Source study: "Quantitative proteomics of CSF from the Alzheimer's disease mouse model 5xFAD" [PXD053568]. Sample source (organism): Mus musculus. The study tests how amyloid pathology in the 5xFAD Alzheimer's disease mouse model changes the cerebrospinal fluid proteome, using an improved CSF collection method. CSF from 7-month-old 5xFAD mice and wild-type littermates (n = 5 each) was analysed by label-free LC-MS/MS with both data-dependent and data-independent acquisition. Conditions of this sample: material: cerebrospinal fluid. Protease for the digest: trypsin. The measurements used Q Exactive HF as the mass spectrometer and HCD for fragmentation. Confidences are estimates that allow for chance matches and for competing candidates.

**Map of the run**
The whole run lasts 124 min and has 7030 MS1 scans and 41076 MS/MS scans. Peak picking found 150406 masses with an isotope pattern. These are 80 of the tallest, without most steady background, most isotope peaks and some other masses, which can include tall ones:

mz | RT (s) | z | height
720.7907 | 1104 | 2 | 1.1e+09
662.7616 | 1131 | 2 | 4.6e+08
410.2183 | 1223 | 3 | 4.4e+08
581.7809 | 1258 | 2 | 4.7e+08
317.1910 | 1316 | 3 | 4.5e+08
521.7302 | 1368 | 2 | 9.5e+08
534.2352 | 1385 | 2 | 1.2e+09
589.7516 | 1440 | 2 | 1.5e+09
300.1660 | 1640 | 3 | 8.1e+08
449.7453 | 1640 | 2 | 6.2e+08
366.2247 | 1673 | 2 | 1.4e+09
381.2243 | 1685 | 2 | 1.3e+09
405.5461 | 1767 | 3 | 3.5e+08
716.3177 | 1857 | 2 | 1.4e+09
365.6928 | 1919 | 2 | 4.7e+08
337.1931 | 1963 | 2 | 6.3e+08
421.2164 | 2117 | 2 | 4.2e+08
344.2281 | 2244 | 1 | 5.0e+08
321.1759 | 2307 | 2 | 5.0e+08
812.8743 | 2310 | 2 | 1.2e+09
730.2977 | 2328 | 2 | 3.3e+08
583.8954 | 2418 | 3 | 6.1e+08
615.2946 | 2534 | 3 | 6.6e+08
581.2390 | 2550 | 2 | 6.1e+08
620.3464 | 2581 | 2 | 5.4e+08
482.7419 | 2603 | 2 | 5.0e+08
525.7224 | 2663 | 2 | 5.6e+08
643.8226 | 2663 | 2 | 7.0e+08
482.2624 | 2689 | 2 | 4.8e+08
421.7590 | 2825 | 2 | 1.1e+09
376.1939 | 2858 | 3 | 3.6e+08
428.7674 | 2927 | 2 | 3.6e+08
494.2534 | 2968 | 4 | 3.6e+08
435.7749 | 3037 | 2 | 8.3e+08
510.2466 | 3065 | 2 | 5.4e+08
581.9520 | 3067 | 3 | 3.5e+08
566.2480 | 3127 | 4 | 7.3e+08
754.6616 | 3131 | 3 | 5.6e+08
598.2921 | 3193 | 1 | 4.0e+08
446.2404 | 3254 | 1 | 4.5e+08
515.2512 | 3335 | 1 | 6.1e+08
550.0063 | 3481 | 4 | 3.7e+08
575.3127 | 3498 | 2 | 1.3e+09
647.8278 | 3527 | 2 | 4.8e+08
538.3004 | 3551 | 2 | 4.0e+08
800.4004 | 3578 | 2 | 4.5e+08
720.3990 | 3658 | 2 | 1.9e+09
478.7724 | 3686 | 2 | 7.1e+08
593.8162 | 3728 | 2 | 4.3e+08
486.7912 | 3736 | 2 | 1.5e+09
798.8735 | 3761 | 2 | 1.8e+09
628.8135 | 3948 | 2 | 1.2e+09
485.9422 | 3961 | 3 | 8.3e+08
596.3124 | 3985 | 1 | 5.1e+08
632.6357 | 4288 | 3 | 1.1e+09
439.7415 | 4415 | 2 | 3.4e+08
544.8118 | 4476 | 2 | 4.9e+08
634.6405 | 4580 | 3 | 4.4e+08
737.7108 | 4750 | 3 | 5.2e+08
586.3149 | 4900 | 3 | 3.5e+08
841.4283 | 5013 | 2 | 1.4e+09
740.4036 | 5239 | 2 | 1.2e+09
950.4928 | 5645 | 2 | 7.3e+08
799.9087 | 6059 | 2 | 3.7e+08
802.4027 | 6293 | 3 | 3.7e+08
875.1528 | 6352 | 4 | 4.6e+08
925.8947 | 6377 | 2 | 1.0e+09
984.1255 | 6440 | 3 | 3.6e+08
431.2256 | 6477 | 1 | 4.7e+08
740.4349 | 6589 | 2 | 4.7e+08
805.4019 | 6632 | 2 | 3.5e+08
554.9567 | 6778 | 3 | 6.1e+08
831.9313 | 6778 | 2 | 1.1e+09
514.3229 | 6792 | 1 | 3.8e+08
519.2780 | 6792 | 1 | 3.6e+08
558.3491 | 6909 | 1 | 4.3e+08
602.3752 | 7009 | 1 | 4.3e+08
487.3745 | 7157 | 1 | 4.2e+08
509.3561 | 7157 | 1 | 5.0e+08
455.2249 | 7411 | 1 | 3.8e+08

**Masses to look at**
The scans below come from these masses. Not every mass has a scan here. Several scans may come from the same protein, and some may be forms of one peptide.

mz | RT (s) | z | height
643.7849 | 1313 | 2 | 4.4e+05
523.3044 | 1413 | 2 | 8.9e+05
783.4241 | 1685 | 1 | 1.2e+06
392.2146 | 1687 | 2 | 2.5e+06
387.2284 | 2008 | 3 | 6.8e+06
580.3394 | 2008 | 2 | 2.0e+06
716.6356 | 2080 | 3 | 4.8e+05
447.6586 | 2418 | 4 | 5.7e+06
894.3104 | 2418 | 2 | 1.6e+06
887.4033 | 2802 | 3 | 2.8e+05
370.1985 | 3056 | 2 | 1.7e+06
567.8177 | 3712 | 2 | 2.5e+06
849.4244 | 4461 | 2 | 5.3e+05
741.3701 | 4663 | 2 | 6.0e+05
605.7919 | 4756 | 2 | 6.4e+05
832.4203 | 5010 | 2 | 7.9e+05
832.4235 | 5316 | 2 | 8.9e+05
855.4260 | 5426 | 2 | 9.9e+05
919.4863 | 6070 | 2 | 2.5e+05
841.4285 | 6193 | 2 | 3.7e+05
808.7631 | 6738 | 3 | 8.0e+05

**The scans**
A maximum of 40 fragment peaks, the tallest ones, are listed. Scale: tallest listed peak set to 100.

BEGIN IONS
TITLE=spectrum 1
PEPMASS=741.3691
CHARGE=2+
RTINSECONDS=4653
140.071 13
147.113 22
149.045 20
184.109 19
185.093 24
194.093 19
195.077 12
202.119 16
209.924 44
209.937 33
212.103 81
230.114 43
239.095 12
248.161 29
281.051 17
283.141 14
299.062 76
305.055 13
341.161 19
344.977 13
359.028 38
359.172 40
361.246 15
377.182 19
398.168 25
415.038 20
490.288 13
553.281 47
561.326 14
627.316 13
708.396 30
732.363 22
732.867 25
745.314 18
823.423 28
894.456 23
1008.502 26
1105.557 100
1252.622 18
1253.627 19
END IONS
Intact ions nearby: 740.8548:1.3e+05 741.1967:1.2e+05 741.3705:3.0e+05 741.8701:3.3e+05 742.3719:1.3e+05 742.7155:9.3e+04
Candidate: QTFPNADFAEITK [99%]
Source protein: Albumin (Alb, P07724)
Matched peaks: 147.113 y1; 202.119 a2; 212.103 b2-H2O; 230.114 b2; 248.161 y2; 283.141 int PNA; 359.172 b3-H2O; 361.246 y3; 377.182 b3; 398.168 int PNAD; 490.288 y4; 553.281 y10(2+); 561.326 y5; 708.396 y6; 732.363 precursor-H2O(2+); 732.867 precursor-H2O(2+) iso1; 823.423 y7; 894.456 y8; 1008.502 y9; 1105.557 y10; 1252.622 y11; 1253.627 y11 iso1

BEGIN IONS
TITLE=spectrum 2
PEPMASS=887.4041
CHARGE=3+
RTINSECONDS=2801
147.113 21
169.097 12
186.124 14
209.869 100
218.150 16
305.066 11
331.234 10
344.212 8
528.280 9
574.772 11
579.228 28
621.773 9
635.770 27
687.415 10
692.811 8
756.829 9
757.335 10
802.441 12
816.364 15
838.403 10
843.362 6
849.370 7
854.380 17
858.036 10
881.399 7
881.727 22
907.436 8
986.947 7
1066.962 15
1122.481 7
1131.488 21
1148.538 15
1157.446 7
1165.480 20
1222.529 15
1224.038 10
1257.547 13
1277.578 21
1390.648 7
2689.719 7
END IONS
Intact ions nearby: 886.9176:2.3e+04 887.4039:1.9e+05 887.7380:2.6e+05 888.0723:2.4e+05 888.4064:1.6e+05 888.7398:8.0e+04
Candidate: VNK(cam)EC(cam)C(cam)HGDLLEC(cam)ADDRAELAK [60%]; alternatively (cam)-VNKEC(cam)C(cam)HGDLLEC(cam)ADDRAELAK [15%]
The fragments leave the site open.
Source protein: Albumin (Alb, P07724), if the peptide is right
Matched peaks under the best match: 147.113 y1; 186.124 a2; 218.150 y2; 331.234 y3; 344.212 y6(2+); 528.280 b4; 574.772 y10(2+); 579.228 b9(2+); 635.770 b10(2+); 687.415 y6; 756.829 b12(2+); 757.335 b12(2+) iso1; 802.441 y7; 816.364 y20(3+); 838.403 y15(2+); 854.380 y21(3+); 881.399 precursor-H2O(3+); 881.727 precursor-NH3(3+); 986.947 y17(2+); 1066.962 y18(2+); 1122.481 y19-H2O(2+); 1131.488 y19(2+); 1148.538 y10; 1157.446 b9; 1165.480 b19(2+); 1224.038 y20(2+); 1257.547 b21(2+); 1277.578 y11

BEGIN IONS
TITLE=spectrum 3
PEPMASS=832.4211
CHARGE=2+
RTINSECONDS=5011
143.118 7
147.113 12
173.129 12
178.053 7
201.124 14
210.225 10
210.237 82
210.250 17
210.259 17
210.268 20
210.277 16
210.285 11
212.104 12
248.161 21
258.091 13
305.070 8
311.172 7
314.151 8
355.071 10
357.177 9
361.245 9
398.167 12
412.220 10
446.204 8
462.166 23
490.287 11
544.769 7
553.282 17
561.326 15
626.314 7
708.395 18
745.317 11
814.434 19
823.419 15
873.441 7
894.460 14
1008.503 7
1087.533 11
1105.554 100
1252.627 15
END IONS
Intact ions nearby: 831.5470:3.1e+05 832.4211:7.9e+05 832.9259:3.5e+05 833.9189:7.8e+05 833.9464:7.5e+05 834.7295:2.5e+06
Compared with scan 1, the neutral mass is about 182.10 Da heavier. The peaks in common include that scan's y5, y6, y7, y8, y9, y10, y10(2+) and y11. Moved by the same mass: that scan's b2 to 412.220 (b4 here).
Candidate: LSQT(-h2o)FPNADFAEITK [80%]; alternatively LS(-h2o)QTFPNADFAEITK [5%]
The fragments leave the site open.
Source protein: Albumin (Alb, P07724)
Matched peaks under the best match: 147.113 y1; 173.129 a2; 201.124 b2; 212.104 int QT(-h2o); 248.161 y2; 311.172 b3-H2O; 361.245 y3; 398.167 int PNAD; 412.220 b4; 446.204 int SQT(-h2o)F; 490.287 y4; 544.769 y10-NH3(2+); 553.282 y10(2+); 561.326 y5; 708.395 y6; 823.419 y7; 894.460 y8; 1008.503 y9; 1105.554 y10; 1252.627 y11

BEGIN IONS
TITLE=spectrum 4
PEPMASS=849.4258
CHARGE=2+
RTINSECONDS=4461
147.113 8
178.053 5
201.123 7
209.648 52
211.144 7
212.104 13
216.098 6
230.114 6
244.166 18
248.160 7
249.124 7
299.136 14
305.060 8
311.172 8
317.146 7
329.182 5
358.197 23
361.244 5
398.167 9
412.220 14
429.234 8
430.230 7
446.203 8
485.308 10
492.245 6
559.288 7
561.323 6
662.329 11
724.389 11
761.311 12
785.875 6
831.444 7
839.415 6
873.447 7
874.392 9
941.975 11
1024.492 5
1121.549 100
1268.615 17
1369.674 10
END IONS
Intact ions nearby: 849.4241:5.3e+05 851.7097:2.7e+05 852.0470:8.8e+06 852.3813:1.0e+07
Candidate: no reliable match

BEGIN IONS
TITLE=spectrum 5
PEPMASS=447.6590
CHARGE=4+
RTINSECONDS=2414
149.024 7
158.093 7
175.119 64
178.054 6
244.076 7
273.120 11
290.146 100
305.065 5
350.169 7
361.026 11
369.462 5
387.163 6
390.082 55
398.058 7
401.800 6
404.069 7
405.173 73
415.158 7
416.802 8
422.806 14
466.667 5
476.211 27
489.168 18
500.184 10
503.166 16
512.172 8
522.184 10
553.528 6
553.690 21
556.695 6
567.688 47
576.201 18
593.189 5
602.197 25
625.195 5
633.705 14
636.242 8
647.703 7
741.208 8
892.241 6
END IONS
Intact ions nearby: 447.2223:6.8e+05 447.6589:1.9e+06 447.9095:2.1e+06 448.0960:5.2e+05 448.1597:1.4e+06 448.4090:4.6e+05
Candidate: EC(cam)C(cam)HGDLLEC(cam)ADDR + a calcium ion in place of two protons (+37.947 Da) (site open) [90%]
Source protein: Albumin (Alb, P07724)
Matched peaks: 158.093 y1-NH3; 175.119 y1; 273.120 y2-NH3; 290.146 y2; 387.163 y3-H2O; 390.082 b6-H2O(2+); 405.173 y3; 476.211 y4; 500.184 y12(3+); 503.166 b8-H2O(2+); 512.172 b8(2+); 553.528 y13(3+); 567.688 b9-H2O(2+); 636.242 y5; 647.703 b10-H2O(2+); 892.241 b7-H2O

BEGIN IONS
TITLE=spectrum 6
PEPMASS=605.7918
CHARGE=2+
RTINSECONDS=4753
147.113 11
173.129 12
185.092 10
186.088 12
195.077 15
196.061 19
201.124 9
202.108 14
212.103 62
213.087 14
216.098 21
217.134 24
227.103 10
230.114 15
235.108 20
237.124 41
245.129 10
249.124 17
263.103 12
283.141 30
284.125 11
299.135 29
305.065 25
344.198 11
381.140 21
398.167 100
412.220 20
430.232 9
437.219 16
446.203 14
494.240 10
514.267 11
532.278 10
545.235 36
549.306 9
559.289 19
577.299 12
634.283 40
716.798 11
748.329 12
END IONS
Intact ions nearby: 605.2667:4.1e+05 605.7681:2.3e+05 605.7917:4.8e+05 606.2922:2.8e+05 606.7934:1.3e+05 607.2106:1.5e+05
Candidate: LSQTFPNADFA [85%]
Source protein: Albumin (Alb, P07724)
Matched peaks: 173.129 a2; 201.124 b2; 237.124 y2; 283.141 int PNA; 398.167 int PNAD; 412.220 b4-H2O; 430.232 b4; 545.235 int PNADF; 549.306 a5; 559.289 b5-H2O; 577.299 b5; 634.283 y6

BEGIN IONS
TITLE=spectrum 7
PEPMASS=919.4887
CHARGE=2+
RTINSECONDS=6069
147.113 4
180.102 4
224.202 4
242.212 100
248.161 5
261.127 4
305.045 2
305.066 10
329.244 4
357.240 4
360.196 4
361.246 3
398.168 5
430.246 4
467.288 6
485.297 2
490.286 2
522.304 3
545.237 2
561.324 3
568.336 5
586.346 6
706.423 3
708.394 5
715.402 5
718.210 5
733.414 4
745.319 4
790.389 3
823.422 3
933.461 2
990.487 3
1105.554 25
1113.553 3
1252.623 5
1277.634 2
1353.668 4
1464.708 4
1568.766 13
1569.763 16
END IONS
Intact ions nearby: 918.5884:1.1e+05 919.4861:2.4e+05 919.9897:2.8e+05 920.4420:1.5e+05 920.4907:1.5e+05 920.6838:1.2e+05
Against scan 1, this peptide measures about 356.24 Da heavier. Recurring here: scan 1's y2, y3, y4, y5, y6, y7, y10 and y11.
Candidate: RLSQTFPNADFAEITK [90%]
Source protein: Albumin (Alb, P07724)
Matched peaks: 147.113 y1; 248.161 y2; 361.246 y3; 398.168 int PNAD; 490.286 y4; 545.237 int PNADF; 561.324 y5; 708.394 y6; 823.422 y7; 990.487 y9-H2O; 1105.554 y10; 1252.623 y11; 1277.634 b11; 1353.668 y12; 1464.708 y13-NH3; 1568.766 y14; 1569.763 y14 iso1

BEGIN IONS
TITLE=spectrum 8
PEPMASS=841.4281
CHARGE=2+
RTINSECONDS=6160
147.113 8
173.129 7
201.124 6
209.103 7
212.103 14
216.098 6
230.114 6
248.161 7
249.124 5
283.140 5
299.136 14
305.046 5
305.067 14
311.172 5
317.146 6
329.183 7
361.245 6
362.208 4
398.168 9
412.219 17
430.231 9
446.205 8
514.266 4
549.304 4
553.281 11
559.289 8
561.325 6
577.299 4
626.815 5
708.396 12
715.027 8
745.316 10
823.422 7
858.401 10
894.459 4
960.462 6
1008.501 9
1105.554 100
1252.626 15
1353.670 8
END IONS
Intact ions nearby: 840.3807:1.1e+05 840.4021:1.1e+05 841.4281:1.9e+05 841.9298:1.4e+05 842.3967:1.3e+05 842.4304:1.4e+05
Against scan 7, this peptide measures about 156.12 Da lighter. Shared peaks include that scan's y2, y3, y5, y6, y7, y10, y11 and y12.
Candidate: LSQTFPNADFAEITK [99%]
Source protein: Albumin (Alb, P07724)
Matched peaks: 147.113 y1; 173.129 a2; 201.124 b2; 212.103 int PN; 216.098 int SQ; 230.114 int QT; 248.161 y2; 249.124 int TF; 283.140 int PNA; 299.136 int SQT-H2O; 311.172 b3-H2O; 317.146 int SQT; 329.183 b3; 361.245 y3; 398.168 int PNAD; 412.219 y7(2+); 430.231 b4; 549.304 a5; 553.281 y10(2+); 559.289 b5-H2O; 561.325 y5; 577.299 b5; 626.815 y11(2+); 708.396 y6; 823.422 y7; 894.459 y8; 1008.501 y9; 1105.554 y10; 1252.626 y11; 1353.670 y12

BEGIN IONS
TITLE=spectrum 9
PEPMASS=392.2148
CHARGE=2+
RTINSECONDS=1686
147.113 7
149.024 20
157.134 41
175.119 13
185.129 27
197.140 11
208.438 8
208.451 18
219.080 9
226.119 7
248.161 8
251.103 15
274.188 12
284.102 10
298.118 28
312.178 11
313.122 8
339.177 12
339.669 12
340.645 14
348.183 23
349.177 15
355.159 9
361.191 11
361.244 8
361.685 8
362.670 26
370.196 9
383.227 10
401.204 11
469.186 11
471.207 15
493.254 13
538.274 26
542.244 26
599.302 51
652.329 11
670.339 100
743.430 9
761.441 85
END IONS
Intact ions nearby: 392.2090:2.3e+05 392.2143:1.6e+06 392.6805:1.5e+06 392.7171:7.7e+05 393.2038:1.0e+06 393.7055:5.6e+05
Candidate: LATDLTK with a sodium ion in place of a proton (+21.982 Da); the site is not settled [90%]
Source protein: Albumin (Alb, P07724)
Matched peaks: 147.113 y1; 157.134 a2; 185.129 b2; 248.161 y2; 361.244 y3; 599.302 y5; 652.329 y6-H2O; 670.339 y6

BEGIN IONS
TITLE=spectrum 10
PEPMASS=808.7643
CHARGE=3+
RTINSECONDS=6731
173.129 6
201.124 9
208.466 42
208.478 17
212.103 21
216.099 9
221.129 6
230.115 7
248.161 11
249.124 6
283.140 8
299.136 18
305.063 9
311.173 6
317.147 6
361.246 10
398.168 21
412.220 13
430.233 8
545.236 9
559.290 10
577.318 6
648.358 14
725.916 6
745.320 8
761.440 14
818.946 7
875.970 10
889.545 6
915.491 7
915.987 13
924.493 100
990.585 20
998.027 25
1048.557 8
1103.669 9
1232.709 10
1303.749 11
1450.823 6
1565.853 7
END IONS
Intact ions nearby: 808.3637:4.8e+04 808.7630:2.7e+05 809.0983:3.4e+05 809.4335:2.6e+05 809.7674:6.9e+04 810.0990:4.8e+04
Against scan 8, the neutral mass is about 742.43 Da heavier. Shared peaks include that scan's b2, b4, y2 and y3. Shifted by that mass, divided by the ion's charge: scan 8's y1 to 889.545 (y8 here), y5 to 1303.749 (y12 here), y6 to 1450.823 (y13 here), y7 to 1565.853 (y14 here), y11(2+) to 998.027 (y18(2+) here).
Candidate: LSQTFPNADFAEITKLATDLTK [99%]
Source protein: Albumin (Alb, P07724)
Matched peaks: 173.129 a2; 201.124 b2; 212.103 int PN; 216.099 int SQ; 221.129 int TF-CO; 230.115 int QT; 248.161 y2; 249.124 int TF; 283.140 int PNA; 299.136 int SQT-H2O; 311.173 b3-H2O; 317.147 int SQT; 361.246 y3; 398.168 int PNAD; 412.220 b4-H2O; 430.233 b4; 545.236 int PNADF; 559.290 b5-H2O; 577.318 y5; 648.358 y6; 725.916 y13(2+); 761.440 y7; 818.946 y15(2+); 875.970 y16(2+); 889.545 y8; 915.491 b17-H2O(2+); 915.987 y17-NH3(2+); 924.493 b17(2+); 990.585 y9; 998.027 y18(2+); 1048.557 y19(2+); 1103.669 y10; 1232.709 y11; 1303.749 y12; 1450.823 y13; 1565.853 y14

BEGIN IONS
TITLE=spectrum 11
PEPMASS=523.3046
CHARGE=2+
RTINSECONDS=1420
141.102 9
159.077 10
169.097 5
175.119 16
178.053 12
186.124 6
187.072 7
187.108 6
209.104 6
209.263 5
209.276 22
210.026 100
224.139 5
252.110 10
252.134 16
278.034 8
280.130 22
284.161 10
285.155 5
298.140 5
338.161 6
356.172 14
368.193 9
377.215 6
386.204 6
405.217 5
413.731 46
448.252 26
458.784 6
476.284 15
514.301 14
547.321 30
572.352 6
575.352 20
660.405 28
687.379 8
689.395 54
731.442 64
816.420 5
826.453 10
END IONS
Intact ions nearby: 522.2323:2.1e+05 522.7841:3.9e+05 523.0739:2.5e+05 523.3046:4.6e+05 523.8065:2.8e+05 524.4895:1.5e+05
Candidate: EK(cam)ALVSSVR [55%]; alternatively (cam)-EKALVSSVR [20%]
The fragments leave the site open.
Source protein: Albumin (Alb, P07724), if the peptide is right
Matched peaks under the best match: 175.119 y1; 298.140 b2-NH3; 368.193 b3-H2O; 386.204 b3; 448.252 y4; 458.784 y8(2+); 514.301 precursor-H2O(2+); 547.321 y5; 660.405 y6; 731.442 y7

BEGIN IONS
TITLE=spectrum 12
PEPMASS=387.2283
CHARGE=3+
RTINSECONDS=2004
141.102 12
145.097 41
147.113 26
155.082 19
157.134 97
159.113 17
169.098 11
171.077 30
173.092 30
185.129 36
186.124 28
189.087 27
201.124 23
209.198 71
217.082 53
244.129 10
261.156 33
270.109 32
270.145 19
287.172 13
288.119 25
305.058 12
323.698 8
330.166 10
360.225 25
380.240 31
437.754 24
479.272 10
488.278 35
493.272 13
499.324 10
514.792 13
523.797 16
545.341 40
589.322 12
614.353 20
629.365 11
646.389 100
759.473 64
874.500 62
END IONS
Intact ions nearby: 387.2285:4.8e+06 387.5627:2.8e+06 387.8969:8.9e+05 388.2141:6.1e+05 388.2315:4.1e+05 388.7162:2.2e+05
Candidate: LATDLTK(cam)VNK [90%]
Source protein: Albumin (Alb, P07724)
Matched peaks: 145.097 int AT-CO; 147.113 y1; 155.082 int AT-H2O; 157.134 a2; 173.092 int AT; 185.129 b2; 189.087 int TD-CO; 217.082 int TD; 244.129 y2-NH3; 261.156 y2; 270.109 int ATD-H2O; 287.172 int TK(cam); 288.119 int ATD; 323.698 y5(2+); 330.166 int TDL; 360.225 y3; 380.240 y6(2+); 437.754 y7(2+); 479.272 y8-H2O(2+); 488.278 y8(2+); 499.324 int LTK(cam)V; 514.792 y9-H2O(2+); 523.797 y9(2+); 545.341 y4; 629.365 y5-NH3; 646.389 y5; 759.473 y6; 874.500 y7

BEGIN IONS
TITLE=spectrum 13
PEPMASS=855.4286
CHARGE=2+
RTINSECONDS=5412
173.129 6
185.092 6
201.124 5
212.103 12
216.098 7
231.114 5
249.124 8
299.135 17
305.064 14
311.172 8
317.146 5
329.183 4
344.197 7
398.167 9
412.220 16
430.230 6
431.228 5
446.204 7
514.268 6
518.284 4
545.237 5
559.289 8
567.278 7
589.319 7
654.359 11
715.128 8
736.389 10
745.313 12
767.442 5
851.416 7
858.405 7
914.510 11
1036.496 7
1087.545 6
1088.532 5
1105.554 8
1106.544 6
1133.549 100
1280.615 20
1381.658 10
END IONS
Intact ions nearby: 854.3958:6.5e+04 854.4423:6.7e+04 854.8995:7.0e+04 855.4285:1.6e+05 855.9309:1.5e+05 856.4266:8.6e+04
Compared with scan 8, this peptide measures about 28.00 Da heavier. The peaks in common include that scan's b2, b3 and b4. Shifted by that mass: that scan's y5 to 589.319, y6 to 736.389, y7 to 851.416, y9 to 1036.496, y10 to 1133.549.
Candidate: LSQTFPNADFAEIT(fo)K [85%]
Source protein: Albumin (Alb, P07724)
Matched peaks: 173.129 a2; 201.124 b2; 212.103 int PN; 216.098 int SQ; 231.114 int TF-H2O; 249.124 int TF; 299.135 int SQT-H2O; 311.172 b3-H2O; 317.146 int SQT; 329.183 b3; 398.167 int PNAD; 412.220 b4-H2O; 430.230 b4; 518.284 y4; 545.237 int PNADF; 559.289 b5-H2O; 567.278 y10(2+); 589.319 y5; 736.389 y6; 851.416 y7; 1036.496 y9; 1133.549 y10; 1280.615 y11; 1381.658 y12

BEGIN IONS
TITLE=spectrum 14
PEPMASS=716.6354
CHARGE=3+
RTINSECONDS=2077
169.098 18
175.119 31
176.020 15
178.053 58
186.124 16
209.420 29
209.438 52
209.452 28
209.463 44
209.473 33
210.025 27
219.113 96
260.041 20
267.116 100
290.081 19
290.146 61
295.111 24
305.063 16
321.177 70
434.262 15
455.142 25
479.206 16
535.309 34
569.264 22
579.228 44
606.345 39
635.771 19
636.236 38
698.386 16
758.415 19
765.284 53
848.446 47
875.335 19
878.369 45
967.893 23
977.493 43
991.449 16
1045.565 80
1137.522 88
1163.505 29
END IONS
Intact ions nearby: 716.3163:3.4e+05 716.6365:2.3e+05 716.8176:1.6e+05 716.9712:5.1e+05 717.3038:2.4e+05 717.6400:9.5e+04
Against scan 5, the neutral mass is about 360.28 Da heavier. Shared peaks include scan 5's y1, y2 and y5.
Candidate: VNK(cam)EC(cam)C(cam)HGDLLEC(cam)ADDR [70%]; alternatively (cam)-VNKEC(cam)C(cam)HGDLLEC(cam)ADDR [15%]; alternatively VNKEC(cam)C(cam)H(cam)GDLLEC(cam)ADDR [5%]
The fragments leave the site open.
Source protein: Albumin (Alb, P07724)
Matched peaks under the best match: 175.119 y1; 186.124 a2; 290.146 y2; 579.228 b9(2+); 635.771 b10(2+); 636.236 y5; 765.284 y6; 875.335 y14(2+); 878.369 y7; 967.893 y15(2+); 991.449 y8; 1163.505 y10

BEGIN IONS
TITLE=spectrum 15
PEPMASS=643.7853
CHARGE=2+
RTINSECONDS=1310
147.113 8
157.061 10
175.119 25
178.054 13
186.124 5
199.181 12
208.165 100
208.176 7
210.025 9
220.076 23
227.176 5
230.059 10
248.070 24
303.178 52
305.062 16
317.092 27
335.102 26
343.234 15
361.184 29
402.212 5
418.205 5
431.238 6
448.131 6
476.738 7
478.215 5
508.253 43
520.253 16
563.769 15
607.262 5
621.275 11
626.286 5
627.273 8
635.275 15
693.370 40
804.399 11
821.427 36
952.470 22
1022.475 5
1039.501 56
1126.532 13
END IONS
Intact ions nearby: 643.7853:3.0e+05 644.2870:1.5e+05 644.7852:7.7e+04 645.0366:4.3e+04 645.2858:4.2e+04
Candidate: C(cam)SSMQK(cam)FGER [75%]
Source protein: Albumin (Alb, P07724), if the peptide is right
Matched peaks: 175.119 y1; 220.076 a2; 230.059 b2-H2O; 248.070 b2; 317.092 b3-H2O; 335.102 b3; 361.184 y3; 402.212 y6-H2O(2+); 448.131 b4-H2O; 476.738 y7(2+); 508.253 y4; 520.253 y8(2+); 563.769 y9(2+); 635.275 precursor-NH3(2+); 693.370 y5; 804.399 y6-NH3; 821.427 y6; 952.470 y7; 1022.475 y8-NH3; 1039.501 y8; 1126.532 y9

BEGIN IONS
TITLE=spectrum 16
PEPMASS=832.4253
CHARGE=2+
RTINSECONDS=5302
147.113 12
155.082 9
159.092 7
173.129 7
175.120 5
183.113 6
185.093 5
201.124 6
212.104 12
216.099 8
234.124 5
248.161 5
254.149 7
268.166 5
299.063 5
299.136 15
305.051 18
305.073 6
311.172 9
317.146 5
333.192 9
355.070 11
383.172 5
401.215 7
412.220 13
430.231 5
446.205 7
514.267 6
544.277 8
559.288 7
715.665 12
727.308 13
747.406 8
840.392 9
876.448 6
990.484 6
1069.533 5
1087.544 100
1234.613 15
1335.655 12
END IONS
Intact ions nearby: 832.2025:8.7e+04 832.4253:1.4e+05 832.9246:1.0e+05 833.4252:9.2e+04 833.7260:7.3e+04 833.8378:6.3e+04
Compared with scan 8, this peptide measures about 18.01 Da lighter. Shared peaks include scan 8's b2, b4, y1 and y2. Moved by the same mass, divided by the ion's charge: that scan's y8 to 876.448, y9 to 990.484, y10 to 1087.544, y10(2+) to 544.277, y11 to 1234.613.
Candidate: LSQTFPNAD(-h2o)FAEITK [60%]; alternatively LSQTFPNADFAE(-h2o)ITK [25%]
The fragments leave the site open.
Source protein: Albumin (Alb, P07724)
Matched peaks under the best match: 147.113 y1; 173.129 a2; 183.113 b2-H2O; 201.124 b2; 212.104 int PN; 216.099 int SQ; 248.161 y2; 299.136 int SQT-H2O; 311.172 b3-H2O; 317.146 int SQT; 412.220 b4-H2O; 430.231 b4; 544.277 y10(2+); 559.288 b5-H2O; 876.448 y8; 990.484 y9; 1069.533 y10-H2O; 1087.544 y10; 1234.613 y11; 1335.655 y12

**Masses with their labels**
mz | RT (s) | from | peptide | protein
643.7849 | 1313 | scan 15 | C(cam)SSMQK(cam)FGER (uncertain) | Alb, if the peptide is right
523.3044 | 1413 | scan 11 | EK(cam)ALVSSVR (uncertain) | Alb, if the peptide is right
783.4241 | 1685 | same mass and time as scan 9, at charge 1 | LATDLTK and a sodium ion in place of a proton (+21.982 Da), position not fixed by the fragments | Alb
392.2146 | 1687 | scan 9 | LATDLTK + a sodium ion in place of a proton (+21.982 Da) (site open) | Alb
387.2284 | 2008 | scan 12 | LATDLTK(cam)VNK | Alb
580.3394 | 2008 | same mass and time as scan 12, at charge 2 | LATDLTK(cam)VNK | Alb
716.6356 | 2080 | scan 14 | VNK(cam)EC(cam)C(cam)HGDLLEC(cam)ADDR (site uncertain) | Alb
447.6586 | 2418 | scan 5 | EC(cam)C(cam)HGDLLEC(cam)ADDR with a calcium ion in place of two protons (+37.947 Da); the site is not settled | Alb
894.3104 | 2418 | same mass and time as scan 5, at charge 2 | EC(cam)C(cam)HGDLLEC(cam)ADDR with a calcium ion in place of two protons (+37.947 Da); the site is not settled | Alb
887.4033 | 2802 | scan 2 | VNK(cam)EC(cam)C(cam)HGDLLEC(cam)ADDRAELAK (uncertain) | Alb, if the peptide is right
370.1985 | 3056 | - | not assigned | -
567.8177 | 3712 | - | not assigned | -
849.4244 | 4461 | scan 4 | not assigned | -
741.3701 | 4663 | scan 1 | QTFPNADFAEITK | Alb
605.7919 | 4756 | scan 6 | LSQTFPNADFA | Alb
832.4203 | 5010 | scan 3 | LSQT(-h2o)FPNADFAEITK (site uncertain) | Alb
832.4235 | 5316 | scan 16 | LSQTFPNAD(-h2o)FAEITK (site uncertain) | Alb
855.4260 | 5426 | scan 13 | LSQTFPNADFAEIT(fo)K | Alb
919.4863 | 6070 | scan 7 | RLSQTFPNADFAEITK | Alb
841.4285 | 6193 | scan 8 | LSQTFPNADFAEITK | Alb
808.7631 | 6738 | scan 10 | LSQTFPNADFAEITKLATDLTK | Alb

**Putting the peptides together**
- Scans 1, 3, 5, 6, 7, 8, 9, 10, 12, 13, 14 and 16: 9 peptides of Albumin (Alb, P07724). These scans cover residues 242-281 of its 608 residues. Scans 2, 11 and 15 may belong here too.